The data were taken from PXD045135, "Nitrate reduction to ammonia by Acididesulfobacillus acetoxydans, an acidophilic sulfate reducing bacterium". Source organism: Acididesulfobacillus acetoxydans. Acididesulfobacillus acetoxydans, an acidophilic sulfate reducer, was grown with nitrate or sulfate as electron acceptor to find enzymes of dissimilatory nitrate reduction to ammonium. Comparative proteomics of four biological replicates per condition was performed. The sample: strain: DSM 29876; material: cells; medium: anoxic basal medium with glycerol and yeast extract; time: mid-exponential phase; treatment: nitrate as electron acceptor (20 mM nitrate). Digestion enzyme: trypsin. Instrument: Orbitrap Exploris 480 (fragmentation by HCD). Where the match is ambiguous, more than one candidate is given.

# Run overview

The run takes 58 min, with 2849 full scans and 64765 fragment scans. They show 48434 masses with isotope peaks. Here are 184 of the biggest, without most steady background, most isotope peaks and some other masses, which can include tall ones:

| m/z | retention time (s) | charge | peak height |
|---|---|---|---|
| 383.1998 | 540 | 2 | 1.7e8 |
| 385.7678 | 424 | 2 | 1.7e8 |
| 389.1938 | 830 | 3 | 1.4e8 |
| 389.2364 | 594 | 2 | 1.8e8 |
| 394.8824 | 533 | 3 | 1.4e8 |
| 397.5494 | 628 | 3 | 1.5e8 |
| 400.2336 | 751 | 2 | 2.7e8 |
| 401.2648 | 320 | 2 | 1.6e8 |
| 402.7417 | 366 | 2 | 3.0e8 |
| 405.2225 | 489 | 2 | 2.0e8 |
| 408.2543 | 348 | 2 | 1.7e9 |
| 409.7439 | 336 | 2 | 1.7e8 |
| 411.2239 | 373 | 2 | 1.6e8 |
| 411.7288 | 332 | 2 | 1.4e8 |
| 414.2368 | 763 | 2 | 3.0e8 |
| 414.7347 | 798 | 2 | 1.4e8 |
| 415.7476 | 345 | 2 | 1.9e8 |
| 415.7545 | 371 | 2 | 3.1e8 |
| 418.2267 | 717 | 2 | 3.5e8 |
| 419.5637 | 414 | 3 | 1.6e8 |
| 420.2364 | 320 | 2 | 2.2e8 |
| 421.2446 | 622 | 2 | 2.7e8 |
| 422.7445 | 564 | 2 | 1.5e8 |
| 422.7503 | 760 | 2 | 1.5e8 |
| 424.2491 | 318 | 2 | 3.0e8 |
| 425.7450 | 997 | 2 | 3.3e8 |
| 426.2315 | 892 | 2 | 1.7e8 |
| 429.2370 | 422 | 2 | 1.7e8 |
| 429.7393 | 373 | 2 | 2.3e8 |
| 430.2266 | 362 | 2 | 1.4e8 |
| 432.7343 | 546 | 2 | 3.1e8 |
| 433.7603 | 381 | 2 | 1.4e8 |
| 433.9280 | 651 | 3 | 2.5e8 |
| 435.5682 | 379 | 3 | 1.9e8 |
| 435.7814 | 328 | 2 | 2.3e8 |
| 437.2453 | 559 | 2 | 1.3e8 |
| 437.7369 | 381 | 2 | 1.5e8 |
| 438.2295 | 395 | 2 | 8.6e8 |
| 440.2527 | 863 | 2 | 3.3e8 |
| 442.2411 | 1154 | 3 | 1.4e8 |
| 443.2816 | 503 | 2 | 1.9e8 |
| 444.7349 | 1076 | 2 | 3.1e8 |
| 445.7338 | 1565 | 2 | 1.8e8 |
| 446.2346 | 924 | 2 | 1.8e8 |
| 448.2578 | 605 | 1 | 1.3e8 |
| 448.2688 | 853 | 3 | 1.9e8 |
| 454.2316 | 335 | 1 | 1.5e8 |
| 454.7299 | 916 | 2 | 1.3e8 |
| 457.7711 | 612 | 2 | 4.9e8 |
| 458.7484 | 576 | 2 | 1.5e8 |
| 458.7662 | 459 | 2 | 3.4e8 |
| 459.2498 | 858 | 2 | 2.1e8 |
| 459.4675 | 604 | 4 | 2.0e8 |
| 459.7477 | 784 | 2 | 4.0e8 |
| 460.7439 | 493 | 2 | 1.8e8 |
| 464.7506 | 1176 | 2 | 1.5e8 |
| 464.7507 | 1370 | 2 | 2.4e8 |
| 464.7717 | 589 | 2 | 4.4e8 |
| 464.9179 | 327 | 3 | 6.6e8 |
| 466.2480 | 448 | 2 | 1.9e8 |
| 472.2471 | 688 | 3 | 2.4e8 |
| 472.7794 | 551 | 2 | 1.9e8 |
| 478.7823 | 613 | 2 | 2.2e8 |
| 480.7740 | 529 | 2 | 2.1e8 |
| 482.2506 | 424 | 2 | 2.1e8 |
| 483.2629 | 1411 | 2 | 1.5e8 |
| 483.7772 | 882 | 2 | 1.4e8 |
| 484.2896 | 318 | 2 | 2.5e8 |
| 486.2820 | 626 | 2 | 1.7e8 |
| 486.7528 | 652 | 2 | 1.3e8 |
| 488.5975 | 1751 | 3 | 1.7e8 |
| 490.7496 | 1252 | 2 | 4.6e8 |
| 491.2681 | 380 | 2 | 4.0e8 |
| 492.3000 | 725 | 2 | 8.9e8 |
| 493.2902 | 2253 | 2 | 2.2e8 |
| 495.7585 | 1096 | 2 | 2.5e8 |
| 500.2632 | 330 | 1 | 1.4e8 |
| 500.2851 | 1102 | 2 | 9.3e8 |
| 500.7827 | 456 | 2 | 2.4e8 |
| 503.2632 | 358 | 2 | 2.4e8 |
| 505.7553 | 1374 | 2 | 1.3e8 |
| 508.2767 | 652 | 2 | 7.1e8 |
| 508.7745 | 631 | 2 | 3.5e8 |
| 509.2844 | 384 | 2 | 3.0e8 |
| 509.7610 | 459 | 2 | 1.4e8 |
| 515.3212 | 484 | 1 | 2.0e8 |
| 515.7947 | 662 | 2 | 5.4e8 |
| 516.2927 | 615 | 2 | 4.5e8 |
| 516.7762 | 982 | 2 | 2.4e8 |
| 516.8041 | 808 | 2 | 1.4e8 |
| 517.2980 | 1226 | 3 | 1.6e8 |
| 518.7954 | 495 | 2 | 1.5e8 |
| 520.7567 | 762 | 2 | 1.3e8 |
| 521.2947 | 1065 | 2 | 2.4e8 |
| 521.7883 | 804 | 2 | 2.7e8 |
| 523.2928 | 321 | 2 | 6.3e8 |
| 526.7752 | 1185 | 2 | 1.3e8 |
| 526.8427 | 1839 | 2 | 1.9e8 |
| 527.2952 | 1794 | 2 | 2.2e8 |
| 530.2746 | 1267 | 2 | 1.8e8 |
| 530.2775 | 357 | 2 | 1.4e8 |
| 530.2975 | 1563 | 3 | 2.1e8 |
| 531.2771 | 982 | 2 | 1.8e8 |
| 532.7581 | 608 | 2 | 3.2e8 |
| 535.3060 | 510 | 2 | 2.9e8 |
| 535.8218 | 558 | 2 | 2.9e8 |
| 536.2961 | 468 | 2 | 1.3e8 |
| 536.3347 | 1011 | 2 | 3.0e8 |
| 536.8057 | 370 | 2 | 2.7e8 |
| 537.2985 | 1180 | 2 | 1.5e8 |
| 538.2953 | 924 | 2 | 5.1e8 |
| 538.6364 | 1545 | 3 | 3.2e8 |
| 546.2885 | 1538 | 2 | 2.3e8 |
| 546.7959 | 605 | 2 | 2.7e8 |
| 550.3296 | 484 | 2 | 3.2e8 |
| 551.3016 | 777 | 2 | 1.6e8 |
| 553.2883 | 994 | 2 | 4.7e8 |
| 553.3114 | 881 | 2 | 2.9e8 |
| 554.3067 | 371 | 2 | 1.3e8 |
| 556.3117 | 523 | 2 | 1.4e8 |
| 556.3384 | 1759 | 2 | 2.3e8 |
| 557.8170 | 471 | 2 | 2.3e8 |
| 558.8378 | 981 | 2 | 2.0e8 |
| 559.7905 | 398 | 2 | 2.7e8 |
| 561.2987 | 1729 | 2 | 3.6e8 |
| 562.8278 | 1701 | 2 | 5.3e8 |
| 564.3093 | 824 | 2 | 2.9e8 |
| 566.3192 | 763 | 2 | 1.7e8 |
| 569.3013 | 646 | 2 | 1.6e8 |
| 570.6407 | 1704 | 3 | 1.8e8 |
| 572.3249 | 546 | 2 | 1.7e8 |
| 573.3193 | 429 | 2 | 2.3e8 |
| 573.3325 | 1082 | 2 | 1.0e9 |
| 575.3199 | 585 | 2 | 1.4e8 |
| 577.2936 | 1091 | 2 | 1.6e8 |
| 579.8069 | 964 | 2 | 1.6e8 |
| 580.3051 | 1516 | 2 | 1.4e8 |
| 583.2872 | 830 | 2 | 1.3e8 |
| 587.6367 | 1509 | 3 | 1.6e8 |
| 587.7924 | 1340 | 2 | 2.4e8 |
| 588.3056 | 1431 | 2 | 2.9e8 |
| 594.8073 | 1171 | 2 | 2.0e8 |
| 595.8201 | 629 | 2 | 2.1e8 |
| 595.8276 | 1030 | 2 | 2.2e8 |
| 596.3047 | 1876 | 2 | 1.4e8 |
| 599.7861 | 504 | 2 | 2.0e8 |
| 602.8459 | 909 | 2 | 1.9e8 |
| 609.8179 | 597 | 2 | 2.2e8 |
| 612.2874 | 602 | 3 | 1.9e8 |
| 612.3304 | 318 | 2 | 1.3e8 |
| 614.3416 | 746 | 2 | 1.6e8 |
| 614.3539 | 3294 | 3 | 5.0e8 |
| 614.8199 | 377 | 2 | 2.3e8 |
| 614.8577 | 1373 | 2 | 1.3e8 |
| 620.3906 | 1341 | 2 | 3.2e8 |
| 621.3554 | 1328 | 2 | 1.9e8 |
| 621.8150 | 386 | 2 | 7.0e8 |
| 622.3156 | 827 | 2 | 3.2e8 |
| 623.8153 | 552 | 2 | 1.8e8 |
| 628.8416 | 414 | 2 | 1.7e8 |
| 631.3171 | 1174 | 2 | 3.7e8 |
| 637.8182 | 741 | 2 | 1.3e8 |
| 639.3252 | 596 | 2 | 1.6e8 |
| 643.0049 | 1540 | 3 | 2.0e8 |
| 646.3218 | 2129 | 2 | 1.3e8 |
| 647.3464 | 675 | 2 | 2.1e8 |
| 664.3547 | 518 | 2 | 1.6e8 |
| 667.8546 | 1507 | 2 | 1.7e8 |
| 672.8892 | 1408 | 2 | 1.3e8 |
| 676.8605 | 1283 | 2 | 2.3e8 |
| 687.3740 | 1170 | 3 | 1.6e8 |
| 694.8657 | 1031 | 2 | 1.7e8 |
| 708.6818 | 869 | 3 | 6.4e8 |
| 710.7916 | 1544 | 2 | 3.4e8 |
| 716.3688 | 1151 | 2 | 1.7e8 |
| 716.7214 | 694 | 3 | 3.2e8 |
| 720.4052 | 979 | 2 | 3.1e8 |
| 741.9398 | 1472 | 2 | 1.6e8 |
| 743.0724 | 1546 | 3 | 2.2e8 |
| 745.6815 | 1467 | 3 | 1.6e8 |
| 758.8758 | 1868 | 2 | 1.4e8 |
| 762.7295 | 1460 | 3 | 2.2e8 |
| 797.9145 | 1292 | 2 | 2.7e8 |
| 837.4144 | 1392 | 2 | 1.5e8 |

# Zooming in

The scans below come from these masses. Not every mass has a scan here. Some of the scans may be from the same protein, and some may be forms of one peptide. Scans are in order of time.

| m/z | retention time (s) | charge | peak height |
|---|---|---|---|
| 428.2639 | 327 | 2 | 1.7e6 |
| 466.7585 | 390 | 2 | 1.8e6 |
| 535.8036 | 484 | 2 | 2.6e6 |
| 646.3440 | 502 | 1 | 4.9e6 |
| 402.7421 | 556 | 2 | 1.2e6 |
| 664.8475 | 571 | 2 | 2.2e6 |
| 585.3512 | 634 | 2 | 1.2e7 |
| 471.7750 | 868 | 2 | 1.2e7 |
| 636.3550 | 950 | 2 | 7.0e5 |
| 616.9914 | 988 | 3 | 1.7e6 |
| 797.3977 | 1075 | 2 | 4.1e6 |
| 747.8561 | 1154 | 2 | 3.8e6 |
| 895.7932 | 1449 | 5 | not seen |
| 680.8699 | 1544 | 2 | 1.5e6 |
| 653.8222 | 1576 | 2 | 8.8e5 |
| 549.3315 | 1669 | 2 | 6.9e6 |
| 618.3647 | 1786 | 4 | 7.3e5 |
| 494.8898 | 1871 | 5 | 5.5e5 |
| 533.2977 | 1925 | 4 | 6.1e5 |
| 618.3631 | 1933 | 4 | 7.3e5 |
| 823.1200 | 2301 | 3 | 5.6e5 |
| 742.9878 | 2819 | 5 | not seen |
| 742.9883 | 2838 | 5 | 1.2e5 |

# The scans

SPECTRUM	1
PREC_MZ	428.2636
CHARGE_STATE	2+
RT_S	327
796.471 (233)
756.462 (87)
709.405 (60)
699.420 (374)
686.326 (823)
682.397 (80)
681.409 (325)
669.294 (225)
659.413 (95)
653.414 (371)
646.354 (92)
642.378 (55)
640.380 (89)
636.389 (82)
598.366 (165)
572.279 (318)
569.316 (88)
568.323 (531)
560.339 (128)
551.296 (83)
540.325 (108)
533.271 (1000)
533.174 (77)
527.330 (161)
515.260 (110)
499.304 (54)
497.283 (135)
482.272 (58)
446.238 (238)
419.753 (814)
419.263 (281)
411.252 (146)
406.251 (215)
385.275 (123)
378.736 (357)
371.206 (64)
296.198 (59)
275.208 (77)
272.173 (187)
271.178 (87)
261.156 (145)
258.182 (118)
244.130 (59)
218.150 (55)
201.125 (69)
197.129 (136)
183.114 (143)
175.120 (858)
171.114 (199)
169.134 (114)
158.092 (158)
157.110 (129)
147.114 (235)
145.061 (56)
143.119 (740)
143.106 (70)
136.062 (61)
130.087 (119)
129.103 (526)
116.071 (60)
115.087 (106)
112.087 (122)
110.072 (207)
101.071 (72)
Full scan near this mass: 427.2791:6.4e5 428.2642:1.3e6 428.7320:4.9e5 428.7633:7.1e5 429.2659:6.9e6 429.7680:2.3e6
Peptide call: RTAPAAIR (very strong)
Fragment matches: 175.120 (y1), 419.753 (precursor-NH3++), 568.323 (b6), 699.420 (y7), 653.414 (a7), 681.409 (b7), 419.263 (precursor-H2O++), 598.366 (y6), 527.330 (y5), 158.092 (y1-NH3), 497.283 (b5), 157.110 (y1-H2O), 112.087 (immonium R-NH3), 540.325 (a6), 271.178 (y2-NH3), 551.296 (b6-NH3), 682.397 (y7-NH3)

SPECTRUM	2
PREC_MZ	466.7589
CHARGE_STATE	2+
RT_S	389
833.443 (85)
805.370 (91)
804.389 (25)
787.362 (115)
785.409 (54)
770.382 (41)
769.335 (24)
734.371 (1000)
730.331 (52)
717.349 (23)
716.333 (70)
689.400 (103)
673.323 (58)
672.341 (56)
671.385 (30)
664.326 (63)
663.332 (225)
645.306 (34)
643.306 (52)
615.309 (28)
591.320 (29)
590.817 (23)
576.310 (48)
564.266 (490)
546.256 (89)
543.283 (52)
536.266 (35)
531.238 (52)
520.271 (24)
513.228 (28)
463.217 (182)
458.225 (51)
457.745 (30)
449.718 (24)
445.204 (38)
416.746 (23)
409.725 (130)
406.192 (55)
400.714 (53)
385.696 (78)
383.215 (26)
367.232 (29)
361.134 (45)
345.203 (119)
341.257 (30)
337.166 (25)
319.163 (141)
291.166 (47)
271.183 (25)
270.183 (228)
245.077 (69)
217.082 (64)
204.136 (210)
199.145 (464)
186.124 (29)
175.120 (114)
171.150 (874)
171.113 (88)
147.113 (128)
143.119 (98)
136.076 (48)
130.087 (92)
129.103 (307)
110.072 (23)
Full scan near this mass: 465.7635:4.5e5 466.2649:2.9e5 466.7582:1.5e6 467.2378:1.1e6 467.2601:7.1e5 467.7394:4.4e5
Peptide call: no confident match

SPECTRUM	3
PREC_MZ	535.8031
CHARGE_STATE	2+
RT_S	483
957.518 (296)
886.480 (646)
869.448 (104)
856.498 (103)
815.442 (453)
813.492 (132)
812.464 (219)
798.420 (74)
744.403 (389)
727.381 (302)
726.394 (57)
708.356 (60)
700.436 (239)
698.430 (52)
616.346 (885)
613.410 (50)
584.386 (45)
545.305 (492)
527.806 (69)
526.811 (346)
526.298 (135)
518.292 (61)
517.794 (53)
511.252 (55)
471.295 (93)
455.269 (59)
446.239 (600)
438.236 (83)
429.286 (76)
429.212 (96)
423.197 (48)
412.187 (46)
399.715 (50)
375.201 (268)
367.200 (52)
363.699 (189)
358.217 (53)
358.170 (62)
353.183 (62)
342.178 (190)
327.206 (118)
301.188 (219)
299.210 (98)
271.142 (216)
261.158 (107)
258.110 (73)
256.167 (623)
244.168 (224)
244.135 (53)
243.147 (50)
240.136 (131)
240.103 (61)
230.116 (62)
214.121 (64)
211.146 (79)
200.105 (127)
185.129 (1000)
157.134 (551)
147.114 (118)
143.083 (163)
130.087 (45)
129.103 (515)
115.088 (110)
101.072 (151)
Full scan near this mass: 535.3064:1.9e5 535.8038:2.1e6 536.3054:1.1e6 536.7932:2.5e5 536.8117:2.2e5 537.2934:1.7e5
Peptide call: LAAAQAVANNK (very strong)
Fragment matches: 185.129 (b2), 616.346 (y6), 886.480 (y9), 256.167 (b3), 446.239 (y4), 157.134 (a2), 129.103 (y1-H2O), 545.305 (y5), 815.442 (y8), 744.403 (y7), 727.381 (y7-NH3), 957.518 (y10), 375.201 (y3), 271.142 (int AAQ), 342.178 (int AAAQ), 143.083 (int AA), 101.072 (immonium Q), 526.298 (b6), 200.105 (int AQ), 147.114 (y1), 327.206 (b4), 115.088 (int AA-CO), 261.158 (y2), 869.448 (y9-NH3), 299.210 (a4), 429.212 (y4-NH3), 438.236 (b5-NH3), 798.420 (y8-NH3), 214.121 (int AAA), 455.269 (b5), 399.715 (y8-NH3++), 243.147 (y2-H2O), 130.087 (y1-NH3)

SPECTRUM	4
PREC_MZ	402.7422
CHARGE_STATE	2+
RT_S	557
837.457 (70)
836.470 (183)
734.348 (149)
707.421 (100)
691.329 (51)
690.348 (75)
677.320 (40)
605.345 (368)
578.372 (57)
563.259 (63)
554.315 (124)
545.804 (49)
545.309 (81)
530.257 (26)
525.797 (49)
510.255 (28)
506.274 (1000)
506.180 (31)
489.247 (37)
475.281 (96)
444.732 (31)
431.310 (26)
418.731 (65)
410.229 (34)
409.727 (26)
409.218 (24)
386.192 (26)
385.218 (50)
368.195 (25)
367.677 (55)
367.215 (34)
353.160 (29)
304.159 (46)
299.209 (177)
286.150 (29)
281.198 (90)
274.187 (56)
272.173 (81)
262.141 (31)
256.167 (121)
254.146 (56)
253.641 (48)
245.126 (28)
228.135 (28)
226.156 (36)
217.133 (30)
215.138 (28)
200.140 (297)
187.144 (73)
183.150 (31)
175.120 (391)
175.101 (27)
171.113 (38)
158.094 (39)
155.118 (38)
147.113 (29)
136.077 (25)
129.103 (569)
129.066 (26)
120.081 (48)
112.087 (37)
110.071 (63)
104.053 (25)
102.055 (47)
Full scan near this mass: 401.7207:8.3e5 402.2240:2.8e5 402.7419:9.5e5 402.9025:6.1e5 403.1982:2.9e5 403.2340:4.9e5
Peptide call: AKVPFSR (very strong)
Fragment matches: 506.274 (y4), 175.120 (y1), 605.345 (y5), 200.140 (b2), 299.209 (b3), 281.198 (b3-H2O), 120.081 (immonium F), 253.641 (y4++), 158.094 (y1-NH3), 112.087 (immonium R-NH3), 489.247 (y4-NH3), 245.126 (y2-NH3), 409.218 (y3)

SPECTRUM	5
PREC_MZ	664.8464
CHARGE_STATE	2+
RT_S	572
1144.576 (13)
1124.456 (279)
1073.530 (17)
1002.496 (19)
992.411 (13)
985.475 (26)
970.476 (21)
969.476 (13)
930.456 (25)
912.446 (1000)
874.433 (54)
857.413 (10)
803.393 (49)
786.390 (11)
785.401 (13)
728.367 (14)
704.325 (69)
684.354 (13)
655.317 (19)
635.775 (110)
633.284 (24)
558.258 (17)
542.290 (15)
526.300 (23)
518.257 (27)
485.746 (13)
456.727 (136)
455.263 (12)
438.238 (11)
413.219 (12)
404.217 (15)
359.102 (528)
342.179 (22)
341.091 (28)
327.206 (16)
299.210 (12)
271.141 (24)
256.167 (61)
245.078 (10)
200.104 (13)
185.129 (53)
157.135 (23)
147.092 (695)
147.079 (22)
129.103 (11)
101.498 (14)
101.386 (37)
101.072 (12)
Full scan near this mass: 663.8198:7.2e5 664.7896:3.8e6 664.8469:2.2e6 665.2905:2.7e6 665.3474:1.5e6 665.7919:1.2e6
Relative to scan 3, this peptide measures about 258.09 Da heavier. Recurring here: scan 3's b2, b3, b4, b5 and b6. Shifted by that mass: scan 3's y3 to 633.284 (y5 here), y4 to 704.325 (y6 here), y5 to 803.393 (y7 here), y6 to 874.433 (y8 here), y7 to 1002.496 (y9 here).
Peptide call: LAAAQAVAN[Deamidated]NKEQ (moderate); else LAAAQAVANN[Deamidated]KEQ (very weak)
Positional isomers that this scan does not fully resolve.
Fragment matches (best match): 704.325 (y6), 256.167 (b3), 874.433 (y8), 185.129 (b2), 803.393 (y7), 518.257 (y4), 985.475 (y9-NH3), 633.284 (y5), 526.300 (b6), 157.135 (a2), 147.079 (y1), 1002.496 (y9), 1073.530 (y10), 327.206 (b4), 404.217 (y3), 1144.576 (y11), 299.210 (a4), 455.263 (b5), 101.072 (immonium Q), 438.238 (b5-NH3), 857.413 (y8-NH3)

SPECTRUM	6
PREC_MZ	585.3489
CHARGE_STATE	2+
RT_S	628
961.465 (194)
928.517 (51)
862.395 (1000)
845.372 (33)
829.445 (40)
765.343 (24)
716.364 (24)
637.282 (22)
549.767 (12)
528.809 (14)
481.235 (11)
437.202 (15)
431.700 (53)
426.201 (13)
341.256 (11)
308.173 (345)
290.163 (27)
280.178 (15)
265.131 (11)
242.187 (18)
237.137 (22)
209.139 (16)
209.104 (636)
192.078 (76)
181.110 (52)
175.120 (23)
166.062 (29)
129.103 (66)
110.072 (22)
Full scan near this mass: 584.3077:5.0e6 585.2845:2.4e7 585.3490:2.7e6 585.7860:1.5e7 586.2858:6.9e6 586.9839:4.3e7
Peptide call: LKVLANADTPK (strong)
Fragment matches: 129.103 (y1-H2O), 928.517 (y9), 829.445 (y8), 716.364 (y7), 242.187 (b2), 528.809 (y10++), 341.256 (b3)
Probable co-eluting peptide: AHVPQAEMMR, charge 2, m/z 585.28; its peaks: 175.120 (y1), 209.104 (b2), 308.173 (b3), 437.202 (y3), 637.282 (y5), 765.343 (y6), 862.395 (y7), 961.465 (y8)

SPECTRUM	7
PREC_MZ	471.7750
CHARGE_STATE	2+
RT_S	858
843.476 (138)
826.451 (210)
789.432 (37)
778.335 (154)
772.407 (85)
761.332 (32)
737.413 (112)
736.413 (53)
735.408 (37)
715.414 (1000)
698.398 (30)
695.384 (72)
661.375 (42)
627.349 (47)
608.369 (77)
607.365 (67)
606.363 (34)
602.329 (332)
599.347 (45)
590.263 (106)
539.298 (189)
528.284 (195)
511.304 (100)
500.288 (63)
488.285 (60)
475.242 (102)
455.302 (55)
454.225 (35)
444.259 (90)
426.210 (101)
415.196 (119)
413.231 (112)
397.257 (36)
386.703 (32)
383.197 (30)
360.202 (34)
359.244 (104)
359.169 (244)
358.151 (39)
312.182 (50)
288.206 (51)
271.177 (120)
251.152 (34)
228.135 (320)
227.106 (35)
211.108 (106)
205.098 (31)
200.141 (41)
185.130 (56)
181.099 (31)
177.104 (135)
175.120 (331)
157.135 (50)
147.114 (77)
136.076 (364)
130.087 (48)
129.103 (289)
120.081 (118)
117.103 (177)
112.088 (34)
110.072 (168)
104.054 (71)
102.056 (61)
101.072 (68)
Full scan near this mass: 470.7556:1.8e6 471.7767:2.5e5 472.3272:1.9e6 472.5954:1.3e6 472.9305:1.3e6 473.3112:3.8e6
Peptide call: VQLNEAIR (very strong)
Fragment matches: 715.414 (y6), 602.329 (y5), 175.120 (y1), 228.135 (b2), 826.451 (y7-NH3), 843.476 (y7), 271.177 (y2-NH3), 413.231 (y7-H2O++), 211.108 (b2-NH3), 359.244 (y3), 101.072 (immonium Q), 102.056 (immonium E), 488.285 (y4), 288.206 (y2), 200.141 (a2), 112.088 (immonium R-NH3)
Probable co-eluting peptide: REEIVQTYHLK, charge 3, m/z 472.60; its peaks: 147.114 (y1), 397.257 (y3), 415.196 (b3), 528.284 (b4), 627.349 (b5), 661.375 (y5), 789.432 (y6)

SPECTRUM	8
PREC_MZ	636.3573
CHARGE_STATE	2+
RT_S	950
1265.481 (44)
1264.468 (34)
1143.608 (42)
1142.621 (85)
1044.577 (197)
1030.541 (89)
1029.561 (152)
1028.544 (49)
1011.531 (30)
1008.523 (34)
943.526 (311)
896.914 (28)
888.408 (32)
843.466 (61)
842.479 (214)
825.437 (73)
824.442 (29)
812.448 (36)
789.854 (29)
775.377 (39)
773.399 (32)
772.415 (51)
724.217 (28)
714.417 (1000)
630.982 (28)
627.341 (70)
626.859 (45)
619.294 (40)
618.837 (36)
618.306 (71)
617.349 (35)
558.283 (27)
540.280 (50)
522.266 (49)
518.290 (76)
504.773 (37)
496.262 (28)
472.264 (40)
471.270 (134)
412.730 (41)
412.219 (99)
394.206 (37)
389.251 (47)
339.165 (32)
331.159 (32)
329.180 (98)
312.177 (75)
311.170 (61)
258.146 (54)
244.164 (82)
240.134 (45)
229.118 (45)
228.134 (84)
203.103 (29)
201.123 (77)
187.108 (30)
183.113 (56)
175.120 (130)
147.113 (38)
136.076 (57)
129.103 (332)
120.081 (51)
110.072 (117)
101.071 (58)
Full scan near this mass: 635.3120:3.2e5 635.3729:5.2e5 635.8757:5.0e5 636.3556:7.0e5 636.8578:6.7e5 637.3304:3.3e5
Peptide call: AGVTTQPVELTR (very strong)
Fragment matches: 714.417 (y6), 943.526 (y8), 842.479 (y7), 1044.577 (y9), 175.120 (y1), 412.219 (b5-H2O), 329.180 (b4), 228.134 (b3), 201.123 (int VT), 518.290 (y4), 825.437 (y7-NH3), 627.341 (precursor-H2O++), 311.170 (b4-H2O), 101.071 (a2), 183.113 (int VT-H2O), 258.146 (int GVT), 540.280 (b6-H2O), 389.251 (y3), 240.134 (int GVT-H2O), 229.118 (int VE), 412.730 (y7-H2O++), 472.264 (y8++), 331.159 (int TTQ), 203.103 (int TT), 558.283 (b6)

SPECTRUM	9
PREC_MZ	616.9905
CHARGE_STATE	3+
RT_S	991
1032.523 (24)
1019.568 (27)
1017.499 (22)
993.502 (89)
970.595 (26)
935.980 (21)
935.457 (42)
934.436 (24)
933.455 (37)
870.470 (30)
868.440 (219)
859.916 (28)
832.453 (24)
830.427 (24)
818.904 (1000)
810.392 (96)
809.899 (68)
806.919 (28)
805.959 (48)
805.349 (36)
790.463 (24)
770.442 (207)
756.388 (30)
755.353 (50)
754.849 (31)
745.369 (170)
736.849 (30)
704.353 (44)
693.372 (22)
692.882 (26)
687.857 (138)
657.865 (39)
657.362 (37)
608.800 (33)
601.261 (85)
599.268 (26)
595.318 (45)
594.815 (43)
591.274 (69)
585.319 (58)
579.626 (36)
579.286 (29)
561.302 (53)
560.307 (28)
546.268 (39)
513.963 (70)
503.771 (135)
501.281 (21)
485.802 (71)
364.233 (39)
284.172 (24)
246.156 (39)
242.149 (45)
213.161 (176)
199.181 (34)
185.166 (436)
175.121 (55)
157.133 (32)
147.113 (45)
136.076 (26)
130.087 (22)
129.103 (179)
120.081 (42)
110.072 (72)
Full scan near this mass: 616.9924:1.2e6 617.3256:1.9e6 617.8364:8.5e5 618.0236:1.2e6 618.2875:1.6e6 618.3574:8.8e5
Peptide call: IVFDADRAEKLGNSGEK (very strong)
Fragment matches: 818.904 (y15++), 185.166 (a2), 868.440 (y16++), 129.103 (y1-H2O), 213.161 (b2), 745.369 (y14++), 687.857 (y13++), 810.392 (y15-NH3++), 591.274 (y6), 809.899 (y15-H2O++), 595.318 (y11++ M+1), 147.113 (y1), 704.353 (y7), 594.815 (y11++), 120.081 (immonium F), 546.268 (y15+++), 736.849 (y14-NH3++), 859.916 (y16-NH3++), 832.453 (y8), 1032.523 (y10), 130.087 (y1-NH3), 1017.499 (b9)

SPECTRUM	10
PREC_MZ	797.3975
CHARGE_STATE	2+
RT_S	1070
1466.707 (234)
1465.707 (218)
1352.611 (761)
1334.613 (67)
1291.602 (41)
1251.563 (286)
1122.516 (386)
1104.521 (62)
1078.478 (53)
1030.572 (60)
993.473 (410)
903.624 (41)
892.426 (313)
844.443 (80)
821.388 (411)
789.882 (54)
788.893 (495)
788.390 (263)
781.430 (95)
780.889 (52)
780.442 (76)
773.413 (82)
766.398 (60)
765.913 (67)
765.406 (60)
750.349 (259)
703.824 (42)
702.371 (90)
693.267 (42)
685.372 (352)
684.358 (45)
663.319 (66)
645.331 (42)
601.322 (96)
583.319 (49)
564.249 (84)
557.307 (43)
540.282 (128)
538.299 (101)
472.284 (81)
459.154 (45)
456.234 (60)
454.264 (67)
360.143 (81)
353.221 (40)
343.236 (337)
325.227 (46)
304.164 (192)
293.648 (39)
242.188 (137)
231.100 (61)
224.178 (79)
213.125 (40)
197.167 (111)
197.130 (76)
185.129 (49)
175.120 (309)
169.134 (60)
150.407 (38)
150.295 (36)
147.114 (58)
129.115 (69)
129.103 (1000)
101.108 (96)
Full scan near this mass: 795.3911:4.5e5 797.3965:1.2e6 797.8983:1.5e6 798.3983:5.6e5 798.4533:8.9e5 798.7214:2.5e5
Peptide call: KLTEETAASVMEER (very strong)
Fragment matches: 1352.611 (y12), 788.893 (precursor-NH3++), 821.388 (y7), 993.473 (y9), 1122.516 (y10), 343.236 (b3), 892.426 (y8), 175.120 (y1), 1251.563 (y11), 788.390 (precursor-H2O++), 750.349 (y6), 1466.707 (y13 M+1), 1465.707 (y13), 304.164 (y2), 242.188 (b2), 601.322 (b5), 101.108 (a1), 702.371 (b6), 564.249 (y4), 773.413 (b7), 472.284 (b4), 360.143 (int TEE), 844.443 (b8), 224.178 (b2-H2O), 129.115 (immonium R), 1334.613 (y12-H2O), 454.264 (b4-H2O), 663.319 (y5), 231.100 (int TE), 583.319 (b5-H2O), 325.227 (b3-H2O), 684.358 (b6-H2O)

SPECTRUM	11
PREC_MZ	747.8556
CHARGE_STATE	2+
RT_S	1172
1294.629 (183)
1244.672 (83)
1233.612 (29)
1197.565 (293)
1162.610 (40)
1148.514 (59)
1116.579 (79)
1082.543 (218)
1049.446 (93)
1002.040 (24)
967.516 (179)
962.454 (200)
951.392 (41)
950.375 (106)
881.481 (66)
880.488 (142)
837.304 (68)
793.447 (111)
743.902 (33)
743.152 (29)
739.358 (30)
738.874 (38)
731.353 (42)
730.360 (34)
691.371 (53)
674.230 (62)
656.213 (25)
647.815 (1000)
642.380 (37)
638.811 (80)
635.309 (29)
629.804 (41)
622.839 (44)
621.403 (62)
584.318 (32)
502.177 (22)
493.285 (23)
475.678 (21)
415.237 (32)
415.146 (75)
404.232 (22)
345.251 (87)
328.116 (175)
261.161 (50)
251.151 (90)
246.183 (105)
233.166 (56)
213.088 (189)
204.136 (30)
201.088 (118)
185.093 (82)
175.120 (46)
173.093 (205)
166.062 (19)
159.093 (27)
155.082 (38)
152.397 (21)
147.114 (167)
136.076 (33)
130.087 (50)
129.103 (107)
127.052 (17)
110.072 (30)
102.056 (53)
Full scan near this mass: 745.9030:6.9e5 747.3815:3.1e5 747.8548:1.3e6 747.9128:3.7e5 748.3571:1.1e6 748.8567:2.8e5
Peptide call: AEPDDSSGDYIVVK (very strong)
Fragment matches: 647.815 (y12++), 1197.565 (y11), 1082.543 (y10), 173.093 (a2), 213.088 (int PD), 1294.629 (y12), 967.516 (y9), 328.116 (int PDD), 147.114 (y1), 880.488 (y8), 201.088 (b2), 793.447 (y7), 129.103 (y1-H2O), 246.183 (y2), 345.251 (y3), 185.093 (int PD-CO), 638.811 (y12-H2O++), 415.146 (int PDDS), 621.403 (y5), 102.056 (immonium E), 130.087 (y1-NH3), 136.076 (immonium Y)

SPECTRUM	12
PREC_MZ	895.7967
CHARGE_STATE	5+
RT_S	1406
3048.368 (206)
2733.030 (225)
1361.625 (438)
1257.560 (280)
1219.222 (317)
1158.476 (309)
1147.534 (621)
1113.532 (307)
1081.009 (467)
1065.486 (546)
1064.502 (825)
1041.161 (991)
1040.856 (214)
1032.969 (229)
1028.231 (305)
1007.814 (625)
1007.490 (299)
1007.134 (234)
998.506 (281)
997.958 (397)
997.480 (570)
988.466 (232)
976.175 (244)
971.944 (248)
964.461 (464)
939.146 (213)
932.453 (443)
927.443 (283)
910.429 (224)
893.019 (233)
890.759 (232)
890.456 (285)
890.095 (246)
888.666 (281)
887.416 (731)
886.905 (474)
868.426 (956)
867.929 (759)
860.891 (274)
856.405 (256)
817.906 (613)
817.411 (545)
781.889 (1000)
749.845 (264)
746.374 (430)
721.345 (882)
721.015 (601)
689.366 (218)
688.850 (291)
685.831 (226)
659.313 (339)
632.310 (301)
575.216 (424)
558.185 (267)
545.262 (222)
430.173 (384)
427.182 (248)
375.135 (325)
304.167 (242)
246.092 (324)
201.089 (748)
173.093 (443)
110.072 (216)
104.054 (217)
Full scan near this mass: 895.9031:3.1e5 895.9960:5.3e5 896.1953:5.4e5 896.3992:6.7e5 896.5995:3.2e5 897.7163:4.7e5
Peptide call: unknown

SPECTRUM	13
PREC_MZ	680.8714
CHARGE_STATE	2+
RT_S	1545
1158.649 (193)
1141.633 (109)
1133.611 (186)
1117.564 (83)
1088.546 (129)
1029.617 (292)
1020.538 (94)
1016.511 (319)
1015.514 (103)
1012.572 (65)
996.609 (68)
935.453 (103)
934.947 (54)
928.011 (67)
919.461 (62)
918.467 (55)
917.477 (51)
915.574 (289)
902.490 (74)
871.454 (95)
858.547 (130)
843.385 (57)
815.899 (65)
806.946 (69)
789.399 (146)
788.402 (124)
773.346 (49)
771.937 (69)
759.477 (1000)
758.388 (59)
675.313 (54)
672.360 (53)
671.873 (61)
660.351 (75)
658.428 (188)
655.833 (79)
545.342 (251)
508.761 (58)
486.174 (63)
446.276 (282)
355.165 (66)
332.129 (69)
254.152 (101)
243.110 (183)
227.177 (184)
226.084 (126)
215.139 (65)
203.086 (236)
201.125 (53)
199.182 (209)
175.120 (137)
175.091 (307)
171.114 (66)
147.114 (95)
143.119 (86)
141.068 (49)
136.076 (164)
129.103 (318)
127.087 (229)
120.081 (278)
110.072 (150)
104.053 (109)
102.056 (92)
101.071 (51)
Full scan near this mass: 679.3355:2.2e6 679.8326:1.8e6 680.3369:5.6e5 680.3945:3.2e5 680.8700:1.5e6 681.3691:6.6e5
Peptide call: AMENGVTIVGLTR (very strong)
Fragment matches: 759.477 (y7), 175.091 (a2), 1029.617 (y10), 915.574 (y9), 446.276 (y4), 545.342 (y5), 203.086 (b2), 1158.649 (y11), 658.428 (y6), 175.120 (y1), 858.547 (y8), 104.053 (immonium M), 1141.633 (y11-NH3), 102.056 (immonium E), 143.119 (int GL-CO), 332.129 (b3), 171.114 (int GL), 1012.572 (y10-NH3), 215.139 (int TI), 486.174 (b5-NH3), 671.873 (precursor-H2O++), 672.360 (precursor-NH3++), 201.125 (int VT)

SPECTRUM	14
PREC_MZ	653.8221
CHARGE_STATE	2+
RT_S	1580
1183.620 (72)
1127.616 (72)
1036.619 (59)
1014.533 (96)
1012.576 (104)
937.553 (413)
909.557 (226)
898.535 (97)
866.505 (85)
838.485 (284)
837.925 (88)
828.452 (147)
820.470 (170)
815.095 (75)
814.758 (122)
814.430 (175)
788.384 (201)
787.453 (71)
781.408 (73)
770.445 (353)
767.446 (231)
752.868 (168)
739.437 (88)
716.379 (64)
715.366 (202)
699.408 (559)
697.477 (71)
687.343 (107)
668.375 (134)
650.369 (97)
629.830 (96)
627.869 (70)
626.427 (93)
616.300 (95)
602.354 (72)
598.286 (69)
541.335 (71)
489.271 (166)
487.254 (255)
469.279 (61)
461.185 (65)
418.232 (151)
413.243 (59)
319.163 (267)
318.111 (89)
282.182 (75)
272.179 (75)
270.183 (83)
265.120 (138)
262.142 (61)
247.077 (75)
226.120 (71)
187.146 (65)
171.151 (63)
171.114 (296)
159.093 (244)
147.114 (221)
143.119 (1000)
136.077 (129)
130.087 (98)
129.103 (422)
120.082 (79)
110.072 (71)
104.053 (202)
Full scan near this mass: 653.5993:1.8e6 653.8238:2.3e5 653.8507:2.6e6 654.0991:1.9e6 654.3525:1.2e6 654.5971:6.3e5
Peptide call: EYWIVEPENK (very strong)
Fragment matches: 129.103 (y1-H2O), 487.254 (y4), 159.093 (immonium W), 147.114 (y1), 715.366 (y6), 828.452 (y7), 265.120 (a2), 136.077 (immonium Y), 130.087 (y1-NH3), 1014.533 (y8), 616.300 (y5), 598.286 (y5-H2O), 461.185 (b3-H2O)
Probable co-eluting peptide: GIVVREPSVVAMDMDNKAPLAVGDK, charge 4, m/z 653.60; its peaks: 171.114 (b2), 262.142 (y2), 270.183 (b3), 319.163 (y3), 418.232 (y4), 489.271 (y5), 602.354 (y6), 699.408 (y7), 770.445 (y8), 838.485 (b8), 898.535 (y9), 937.553 (b9), 1036.619 (b10), 1127.616 (y11)

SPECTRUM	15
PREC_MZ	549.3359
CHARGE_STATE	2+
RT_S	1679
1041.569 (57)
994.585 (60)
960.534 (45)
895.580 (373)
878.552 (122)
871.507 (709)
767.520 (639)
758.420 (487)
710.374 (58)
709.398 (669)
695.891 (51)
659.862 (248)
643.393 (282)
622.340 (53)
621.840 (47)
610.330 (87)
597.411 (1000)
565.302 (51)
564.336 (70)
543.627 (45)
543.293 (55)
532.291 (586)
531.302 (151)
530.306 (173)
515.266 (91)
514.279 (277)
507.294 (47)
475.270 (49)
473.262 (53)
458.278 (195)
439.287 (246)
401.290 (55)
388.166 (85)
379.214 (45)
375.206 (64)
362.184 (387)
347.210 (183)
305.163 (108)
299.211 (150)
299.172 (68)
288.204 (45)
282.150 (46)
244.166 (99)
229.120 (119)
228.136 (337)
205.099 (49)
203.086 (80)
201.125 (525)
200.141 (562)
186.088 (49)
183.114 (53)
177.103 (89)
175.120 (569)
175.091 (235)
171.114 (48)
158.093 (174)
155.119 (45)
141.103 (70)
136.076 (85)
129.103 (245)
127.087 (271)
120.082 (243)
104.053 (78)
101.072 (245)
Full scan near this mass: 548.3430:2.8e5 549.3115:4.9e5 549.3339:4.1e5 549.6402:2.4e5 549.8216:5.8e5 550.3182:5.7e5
Peptide call: AMQGLPVIIR (strong)
Fragment matches: 597.411 (y5), 767.520 (y7), 175.120 (y1), 895.580 (y8), 101.072 (immonium Q), 175.091 (a2), 158.093 (y1-NH3), 299.211 (y5++), 878.552 (y8-NH3), 388.166 (b4), 203.086 (b2), 104.053 (immonium M), 299.172 (int QGL), 401.290 (y3), 288.204 (y2)
Probable co-eluting peptide: NIIDLGLNAR, charge 2, m/z 549.82; its peaks: 228.136 (b2), 530.306 (y5), 643.393 (y6), 758.420 (y7), 871.507 (y8)

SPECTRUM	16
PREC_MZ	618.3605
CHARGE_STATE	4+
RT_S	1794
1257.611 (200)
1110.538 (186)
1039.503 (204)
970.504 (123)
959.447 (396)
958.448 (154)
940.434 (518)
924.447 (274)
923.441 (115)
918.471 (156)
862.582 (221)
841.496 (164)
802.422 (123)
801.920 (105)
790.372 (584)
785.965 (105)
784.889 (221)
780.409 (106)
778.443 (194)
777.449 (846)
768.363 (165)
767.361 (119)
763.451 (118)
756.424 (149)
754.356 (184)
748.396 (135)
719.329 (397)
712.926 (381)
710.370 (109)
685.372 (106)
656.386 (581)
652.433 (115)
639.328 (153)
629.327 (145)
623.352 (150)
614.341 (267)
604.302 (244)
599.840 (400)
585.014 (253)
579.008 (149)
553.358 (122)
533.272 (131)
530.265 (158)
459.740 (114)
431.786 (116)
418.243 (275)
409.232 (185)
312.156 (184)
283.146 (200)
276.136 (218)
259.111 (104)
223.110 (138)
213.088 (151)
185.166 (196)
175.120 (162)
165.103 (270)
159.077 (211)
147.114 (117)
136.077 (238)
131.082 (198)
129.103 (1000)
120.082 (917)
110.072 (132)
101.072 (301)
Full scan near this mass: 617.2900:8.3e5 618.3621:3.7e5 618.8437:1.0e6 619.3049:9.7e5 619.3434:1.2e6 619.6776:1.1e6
Peptide call: LVKEGFDIHPEVMIPLVIHKR (strong)
Fragment matches: 120.082 (immonium F), 656.386 (b6-H2O), 185.166 (a2), 841.496 (y14++), 175.120 (y1), 748.396 (b13++), 110.072 (immonium H), 553.358 (y4), 431.786 (y7++), 652.433 (y5)
Probable co-eluting peptide: RYDVQRVPALILEKADADSGVR, charge 4, m/z 618.59; its peaks: 418.243 (y4), 533.272 (y5), 790.372 (y8), 918.471 (y9)

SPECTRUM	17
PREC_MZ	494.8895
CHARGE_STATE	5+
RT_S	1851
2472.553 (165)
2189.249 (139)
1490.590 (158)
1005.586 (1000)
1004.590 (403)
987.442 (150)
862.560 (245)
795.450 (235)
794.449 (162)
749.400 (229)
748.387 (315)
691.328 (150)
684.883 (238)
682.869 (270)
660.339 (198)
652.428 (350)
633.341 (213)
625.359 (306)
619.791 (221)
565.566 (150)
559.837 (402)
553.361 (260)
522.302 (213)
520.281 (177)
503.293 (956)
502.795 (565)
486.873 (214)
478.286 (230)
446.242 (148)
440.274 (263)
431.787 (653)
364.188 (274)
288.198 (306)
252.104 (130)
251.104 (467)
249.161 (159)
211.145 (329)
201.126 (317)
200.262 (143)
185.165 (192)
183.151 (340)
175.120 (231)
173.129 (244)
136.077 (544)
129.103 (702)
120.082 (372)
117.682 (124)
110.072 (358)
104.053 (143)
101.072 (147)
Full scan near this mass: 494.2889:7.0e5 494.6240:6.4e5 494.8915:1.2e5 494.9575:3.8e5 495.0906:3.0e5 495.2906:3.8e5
The same neutral mass as scan 16, in a different charge state. Recurring here: that scan's b13++, y1, y4, y5 and y7++.
Peptide call: LVKEGFDIHPEVMIPLVIHKR (strong)
Fragment matches: 431.787 (y7++), 120.082 (immonium F), 110.072 (immonium H), 652.428 (y5), 748.387 (b13++), 288.198 (y7+++), 682.869 (b12++), 440.274 (y3), 553.361 (y4), 862.560 (y7), 175.120 (y1), 633.341 (b11++), 185.165 (a2), 520.281 (b9++), 104.053 (immonium M)

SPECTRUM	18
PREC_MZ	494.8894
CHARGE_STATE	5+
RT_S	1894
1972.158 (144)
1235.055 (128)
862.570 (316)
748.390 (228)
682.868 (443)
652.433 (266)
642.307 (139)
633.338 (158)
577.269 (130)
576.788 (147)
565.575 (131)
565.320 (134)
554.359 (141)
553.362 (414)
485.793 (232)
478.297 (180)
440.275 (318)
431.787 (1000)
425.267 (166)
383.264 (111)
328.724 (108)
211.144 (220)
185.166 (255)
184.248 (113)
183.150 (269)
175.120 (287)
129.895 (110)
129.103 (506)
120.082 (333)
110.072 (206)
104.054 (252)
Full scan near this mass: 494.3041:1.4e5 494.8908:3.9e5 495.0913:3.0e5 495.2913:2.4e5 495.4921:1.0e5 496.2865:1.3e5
The same precursor as scan 17. The peaks in common include scan 17's b12++, b13++, y1, y3, y4, y5, y7 and y7++.
Peptide call: LVKEGFDIHPEVMIPLVIHKR (strong)
Fragment matches: 431.787 (y7++), 682.868 (b12++), 553.362 (y4), 120.082 (immonium F), 440.275 (y3), 862.570 (y7), 175.120 (y1), 183.150 (int IP-CO), 652.433 (y5), 185.166 (a2), 104.054 (immonium M), 748.390 (b13++), 211.144 (int IP), 110.072 (immonium H), 633.338 (b11++), 383.264 (y6++)

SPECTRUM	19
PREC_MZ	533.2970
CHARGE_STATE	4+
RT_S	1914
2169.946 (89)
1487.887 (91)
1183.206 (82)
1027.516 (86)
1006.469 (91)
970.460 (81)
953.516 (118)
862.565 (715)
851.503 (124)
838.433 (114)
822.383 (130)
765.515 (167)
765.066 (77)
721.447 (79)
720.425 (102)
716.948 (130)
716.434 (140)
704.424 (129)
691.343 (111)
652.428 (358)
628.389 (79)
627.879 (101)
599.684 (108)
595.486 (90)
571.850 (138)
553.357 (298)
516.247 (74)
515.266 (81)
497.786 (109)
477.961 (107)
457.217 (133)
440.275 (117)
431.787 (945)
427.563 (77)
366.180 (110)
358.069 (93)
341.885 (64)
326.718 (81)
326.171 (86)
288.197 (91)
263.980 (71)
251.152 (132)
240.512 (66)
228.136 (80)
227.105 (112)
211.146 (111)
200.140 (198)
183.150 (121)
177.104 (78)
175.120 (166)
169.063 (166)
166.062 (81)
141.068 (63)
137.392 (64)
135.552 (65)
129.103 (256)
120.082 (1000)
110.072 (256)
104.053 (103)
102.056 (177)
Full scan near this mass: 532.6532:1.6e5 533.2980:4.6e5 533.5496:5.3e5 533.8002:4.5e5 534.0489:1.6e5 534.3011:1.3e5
Compared with scan 18, the neutral mass is about 340.25 Da lighter. Shared peaks include that scan's y1, y3, y4, y5, y7 and y7++.
Peptide call: EGFDIHPEVMIPLVIHKR (strong)
Fragment matches: 120.082 (immonium F), 431.787 (y7++), 862.565 (y7), 652.428 (y5), 553.357 (y4), 110.072 (immonium H), 102.056 (a1), 765.515 (y6), 169.063 (b2-H2O), 175.120 (y1), 716.434 (y12++), 457.217 (int PEVM), 251.152 (int IH), 183.150 (int IP-CO), 440.275 (y3), 227.105 (int PE), 211.146 (int IP), 366.180 (int DIH), 599.684 (y15+++), 477.961 (y12+++), 104.053 (immonium M), 288.197 (y7+++), 1006.469 (b9-H2O), 326.171 (int PEV), 326.718 (y5++)

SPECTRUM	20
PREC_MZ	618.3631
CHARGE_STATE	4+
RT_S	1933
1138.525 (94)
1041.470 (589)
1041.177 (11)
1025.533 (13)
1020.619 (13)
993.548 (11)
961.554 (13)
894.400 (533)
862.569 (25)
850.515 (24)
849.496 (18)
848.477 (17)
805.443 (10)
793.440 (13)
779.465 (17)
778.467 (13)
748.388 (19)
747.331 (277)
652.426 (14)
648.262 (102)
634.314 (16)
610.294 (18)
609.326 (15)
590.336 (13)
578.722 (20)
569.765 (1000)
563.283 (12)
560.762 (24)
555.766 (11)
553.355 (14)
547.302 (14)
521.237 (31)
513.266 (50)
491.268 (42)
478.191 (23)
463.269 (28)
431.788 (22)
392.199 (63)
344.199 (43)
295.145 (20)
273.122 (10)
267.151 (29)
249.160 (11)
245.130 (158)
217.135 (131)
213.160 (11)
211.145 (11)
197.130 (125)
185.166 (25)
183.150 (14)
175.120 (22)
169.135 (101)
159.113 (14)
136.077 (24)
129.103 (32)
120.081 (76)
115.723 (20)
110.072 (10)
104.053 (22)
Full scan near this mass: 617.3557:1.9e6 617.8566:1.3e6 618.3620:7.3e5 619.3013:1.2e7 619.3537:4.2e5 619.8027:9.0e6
The same precursor as scan 16, but 2 min later. Shared peaks include scan 16's b13++, y1, y4, y5 and y7++.
Peptide call: LVKEGFDIHPEVMIPLVIHKR (strong)
Fragment matches: 120.081 (immonium F), 185.166 (a2), 862.569 (y7), 104.053 (immonium M), 175.120 (y1), 431.788 (y7++), 748.388 (b13++), 553.355 (y4), 652.426 (y5), 213.160 (b2), 110.072 (immonium H)

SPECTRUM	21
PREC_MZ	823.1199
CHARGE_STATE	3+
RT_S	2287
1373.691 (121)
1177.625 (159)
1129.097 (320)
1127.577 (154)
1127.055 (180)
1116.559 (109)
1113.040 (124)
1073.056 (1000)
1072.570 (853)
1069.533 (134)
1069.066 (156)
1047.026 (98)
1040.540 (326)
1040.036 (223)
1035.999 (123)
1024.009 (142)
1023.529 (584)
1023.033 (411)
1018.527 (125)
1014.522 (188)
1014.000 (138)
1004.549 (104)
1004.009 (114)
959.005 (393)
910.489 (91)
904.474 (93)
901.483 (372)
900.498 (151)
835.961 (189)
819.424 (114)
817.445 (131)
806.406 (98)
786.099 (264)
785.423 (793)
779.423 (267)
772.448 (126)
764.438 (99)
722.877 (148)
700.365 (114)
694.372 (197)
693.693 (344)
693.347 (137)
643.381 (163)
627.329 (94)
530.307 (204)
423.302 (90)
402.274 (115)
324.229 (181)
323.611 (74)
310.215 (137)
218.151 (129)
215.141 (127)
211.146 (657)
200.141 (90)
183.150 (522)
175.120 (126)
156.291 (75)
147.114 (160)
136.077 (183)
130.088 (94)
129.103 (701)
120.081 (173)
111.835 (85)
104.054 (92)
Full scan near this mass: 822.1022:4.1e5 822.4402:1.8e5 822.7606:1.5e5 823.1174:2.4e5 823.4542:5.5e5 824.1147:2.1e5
Peptide call: IPIVQDMILAQNLSEREDALAK (very strong)
Fragment matches: 1072.570 (y19++), 785.423 (y7-NH3), 129.103 (y1-H2O), 211.146 (b2), 1023.529 (y18++ M+1), 183.150 (a2), 1023.033 (y18++), 959.005 (y17++), 901.483 (y16++), 1129.097 (y20++), 779.423 (y14++), 835.961 (y15++), 1014.522 (y18-NH3++), 324.229 (b3), 147.114 (y1), 1177.625 (y21++), 1069.066 (b19++), 722.877 (y13++), 1014.000 (y18-H2O++), 310.215 (int PIV), 817.445 (precursor-NH3+++), 218.151 (y2), 1018.527 (y9), 1373.691 (y12), 402.274 (y4), 130.088 (y1-NH3), 104.054 (immonium M), 910.489 (b8), 200.141 (y2-H2O), 423.302 (b4)

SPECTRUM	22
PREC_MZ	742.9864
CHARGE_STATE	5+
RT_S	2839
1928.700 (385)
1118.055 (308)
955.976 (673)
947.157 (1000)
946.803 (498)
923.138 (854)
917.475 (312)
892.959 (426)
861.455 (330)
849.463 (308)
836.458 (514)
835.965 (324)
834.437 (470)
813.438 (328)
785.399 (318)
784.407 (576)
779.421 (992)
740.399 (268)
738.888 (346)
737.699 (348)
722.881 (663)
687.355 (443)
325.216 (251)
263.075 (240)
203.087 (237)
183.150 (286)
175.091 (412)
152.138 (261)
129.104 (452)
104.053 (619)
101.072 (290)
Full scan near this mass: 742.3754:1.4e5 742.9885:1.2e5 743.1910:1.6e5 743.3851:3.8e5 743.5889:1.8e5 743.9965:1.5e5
Compared with scan 21, the neutral mass is about 1243.56 Da heavier. Recurring here: that scan's y13++, y14++ and y15++.
Peptide call: TEHMFMDPVRIPIVQDMILAQNLSEREDALAK (weak)
Fragment matches: 779.421 (y14++), 722.881 (y13++), 104.053 (immonium M), 784.407 (b13++), 129.104 (y1-H2O), 687.355 (y12++), 835.965 (y15++), 101.072 (immonium Q)

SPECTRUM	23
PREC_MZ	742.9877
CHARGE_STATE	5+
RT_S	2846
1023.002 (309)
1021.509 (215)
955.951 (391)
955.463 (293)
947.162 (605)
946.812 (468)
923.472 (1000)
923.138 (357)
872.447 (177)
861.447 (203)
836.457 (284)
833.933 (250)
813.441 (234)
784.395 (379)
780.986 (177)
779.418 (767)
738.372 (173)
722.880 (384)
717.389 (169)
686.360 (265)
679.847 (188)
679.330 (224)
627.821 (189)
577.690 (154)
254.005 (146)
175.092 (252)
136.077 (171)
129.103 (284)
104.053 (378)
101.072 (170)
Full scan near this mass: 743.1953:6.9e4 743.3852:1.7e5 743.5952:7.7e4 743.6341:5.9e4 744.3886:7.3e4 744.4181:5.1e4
Peptide call: TEHMFMDPVRIPIVQDMILAQNLSEREDALAK (weak)
Fragment matches: 779.418 (y14++), 722.880 (y13++), 784.395 (b13++), 104.053 (immonium M), 1023.002 (y18++), 955.463 (b16++), 129.103 (y1-H2O), 833.933 (b14++), 679.330 (b11++), 101.072 (immonium Q)

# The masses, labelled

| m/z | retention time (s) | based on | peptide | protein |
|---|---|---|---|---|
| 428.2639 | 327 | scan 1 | RTAPAAIR | Pyruvate, phosphate dikinase (A0A8S0X7P4) |
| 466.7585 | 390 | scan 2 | not assigned | - |
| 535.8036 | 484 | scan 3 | LAAAQAVANNK | Pyruvate, phosphate dikinase (A0A8S0X7P4) |
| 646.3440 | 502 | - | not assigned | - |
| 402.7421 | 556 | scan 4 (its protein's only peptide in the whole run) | AKVPFSR | Predicted membrane protein (DUF2232) (A0A8S0XAH1) (rests on one peptide) |
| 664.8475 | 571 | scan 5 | LAAAQAVAN[Deamidated]NKEQ (site uncertain) | Pyruvate, phosphate dikinase (A0A8S0X7P4) |
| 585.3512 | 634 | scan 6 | LKVLANADTPK | Pyruvate, phosphate dikinase (A0A8S0X7P4) |
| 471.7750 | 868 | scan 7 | VQLNEAIR | Pyruvate, phosphate dikinase (A0A8S0X7P4) |
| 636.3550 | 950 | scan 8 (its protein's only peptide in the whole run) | AGVTTQPVELTR | 4Fe-4S ferredoxin-type, iron-sulphur binding domain protein (A0A8S0WFA1) (rests on one peptide) |
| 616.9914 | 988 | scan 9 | IVFDADRAEKLGNSGEK | Pyruvate, phosphate dikinase (A0A8S0X7P4) |
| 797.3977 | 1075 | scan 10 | KLTEETAASVMEER | Pyruvate, phosphate dikinase (A0A8S0X7P4) |
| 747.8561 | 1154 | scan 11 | AEPDDSSGDYIVVK | Transcription attenuation protein MtrB (A0A8S0WGX2) |
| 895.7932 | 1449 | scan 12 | not assigned | - |
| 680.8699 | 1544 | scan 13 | AMENGVTIVGLTR | Transcription attenuation protein MtrB (A0A8S0WGX2) |
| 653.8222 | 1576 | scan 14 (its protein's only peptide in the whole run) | EYWIVEPENK | Endonuclease, Uma2 (Restriction endonuclease fold) (A0A8S0WL14) (rests on one peptide) |
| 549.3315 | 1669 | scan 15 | AMQGLPVIIR | Pyruvate, phosphate dikinase (A0A8S0X7P4) |
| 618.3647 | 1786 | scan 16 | LVKEGFDIHPEVMIPLVIHKR | Pyruvate, phosphate dikinase (A0A8S0X7P4) |
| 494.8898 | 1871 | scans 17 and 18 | LVKEGFDIHPEVMIPLVIHKR | Pyruvate, phosphate dikinase (A0A8S0X7P4) |
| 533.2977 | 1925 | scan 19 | EGFDIHPEVMIPLVIHKR | Pyruvate, phosphate dikinase (A0A8S0X7P4) |
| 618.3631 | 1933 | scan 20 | LVKEGFDIHPEVMIPLVIHKR | Pyruvate, phosphate dikinase (A0A8S0X7P4) |
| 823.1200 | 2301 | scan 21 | IPIVQDMILAQNLSEREDALAK | Pyruvate, phosphate dikinase (A0A8S0X7P4) |
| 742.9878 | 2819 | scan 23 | TEHMFMDPVRIPIVQDMILAQNLSEREDALAK (uncertain) | Pyruvate, phosphate dikinase (A0A8S0X7P4), if the peptide is right |
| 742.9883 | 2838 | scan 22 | TEHMFMDPVRIPIVQDMILAQNLSEREDALAK (uncertain) | Pyruvate, phosphate dikinase (A0A8S0X7P4), if the peptide is right |

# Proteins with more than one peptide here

- Scans 1, 3, 5, 6, 7, 9, 10, 15, 16, 17, 18, 19, 20 and 21: 11 peptides of Pyruvate, phosphate dikinase (DEACI_1288, A0A8S0X7P4). These scans cover residues 200-207, 339-346, 403-419, 530-540, 568-589, 604-613, 695-715, 722-735 and 868-880 of its 880 residues. Scans 22 and 23 may belong here too.
- Scans 11 and 13: 2 peptides of Transcription attenuation protein MtrB (DEACI_1976, A0A8S0WGX2). These scans cover residues 12-38 of its 85 residues.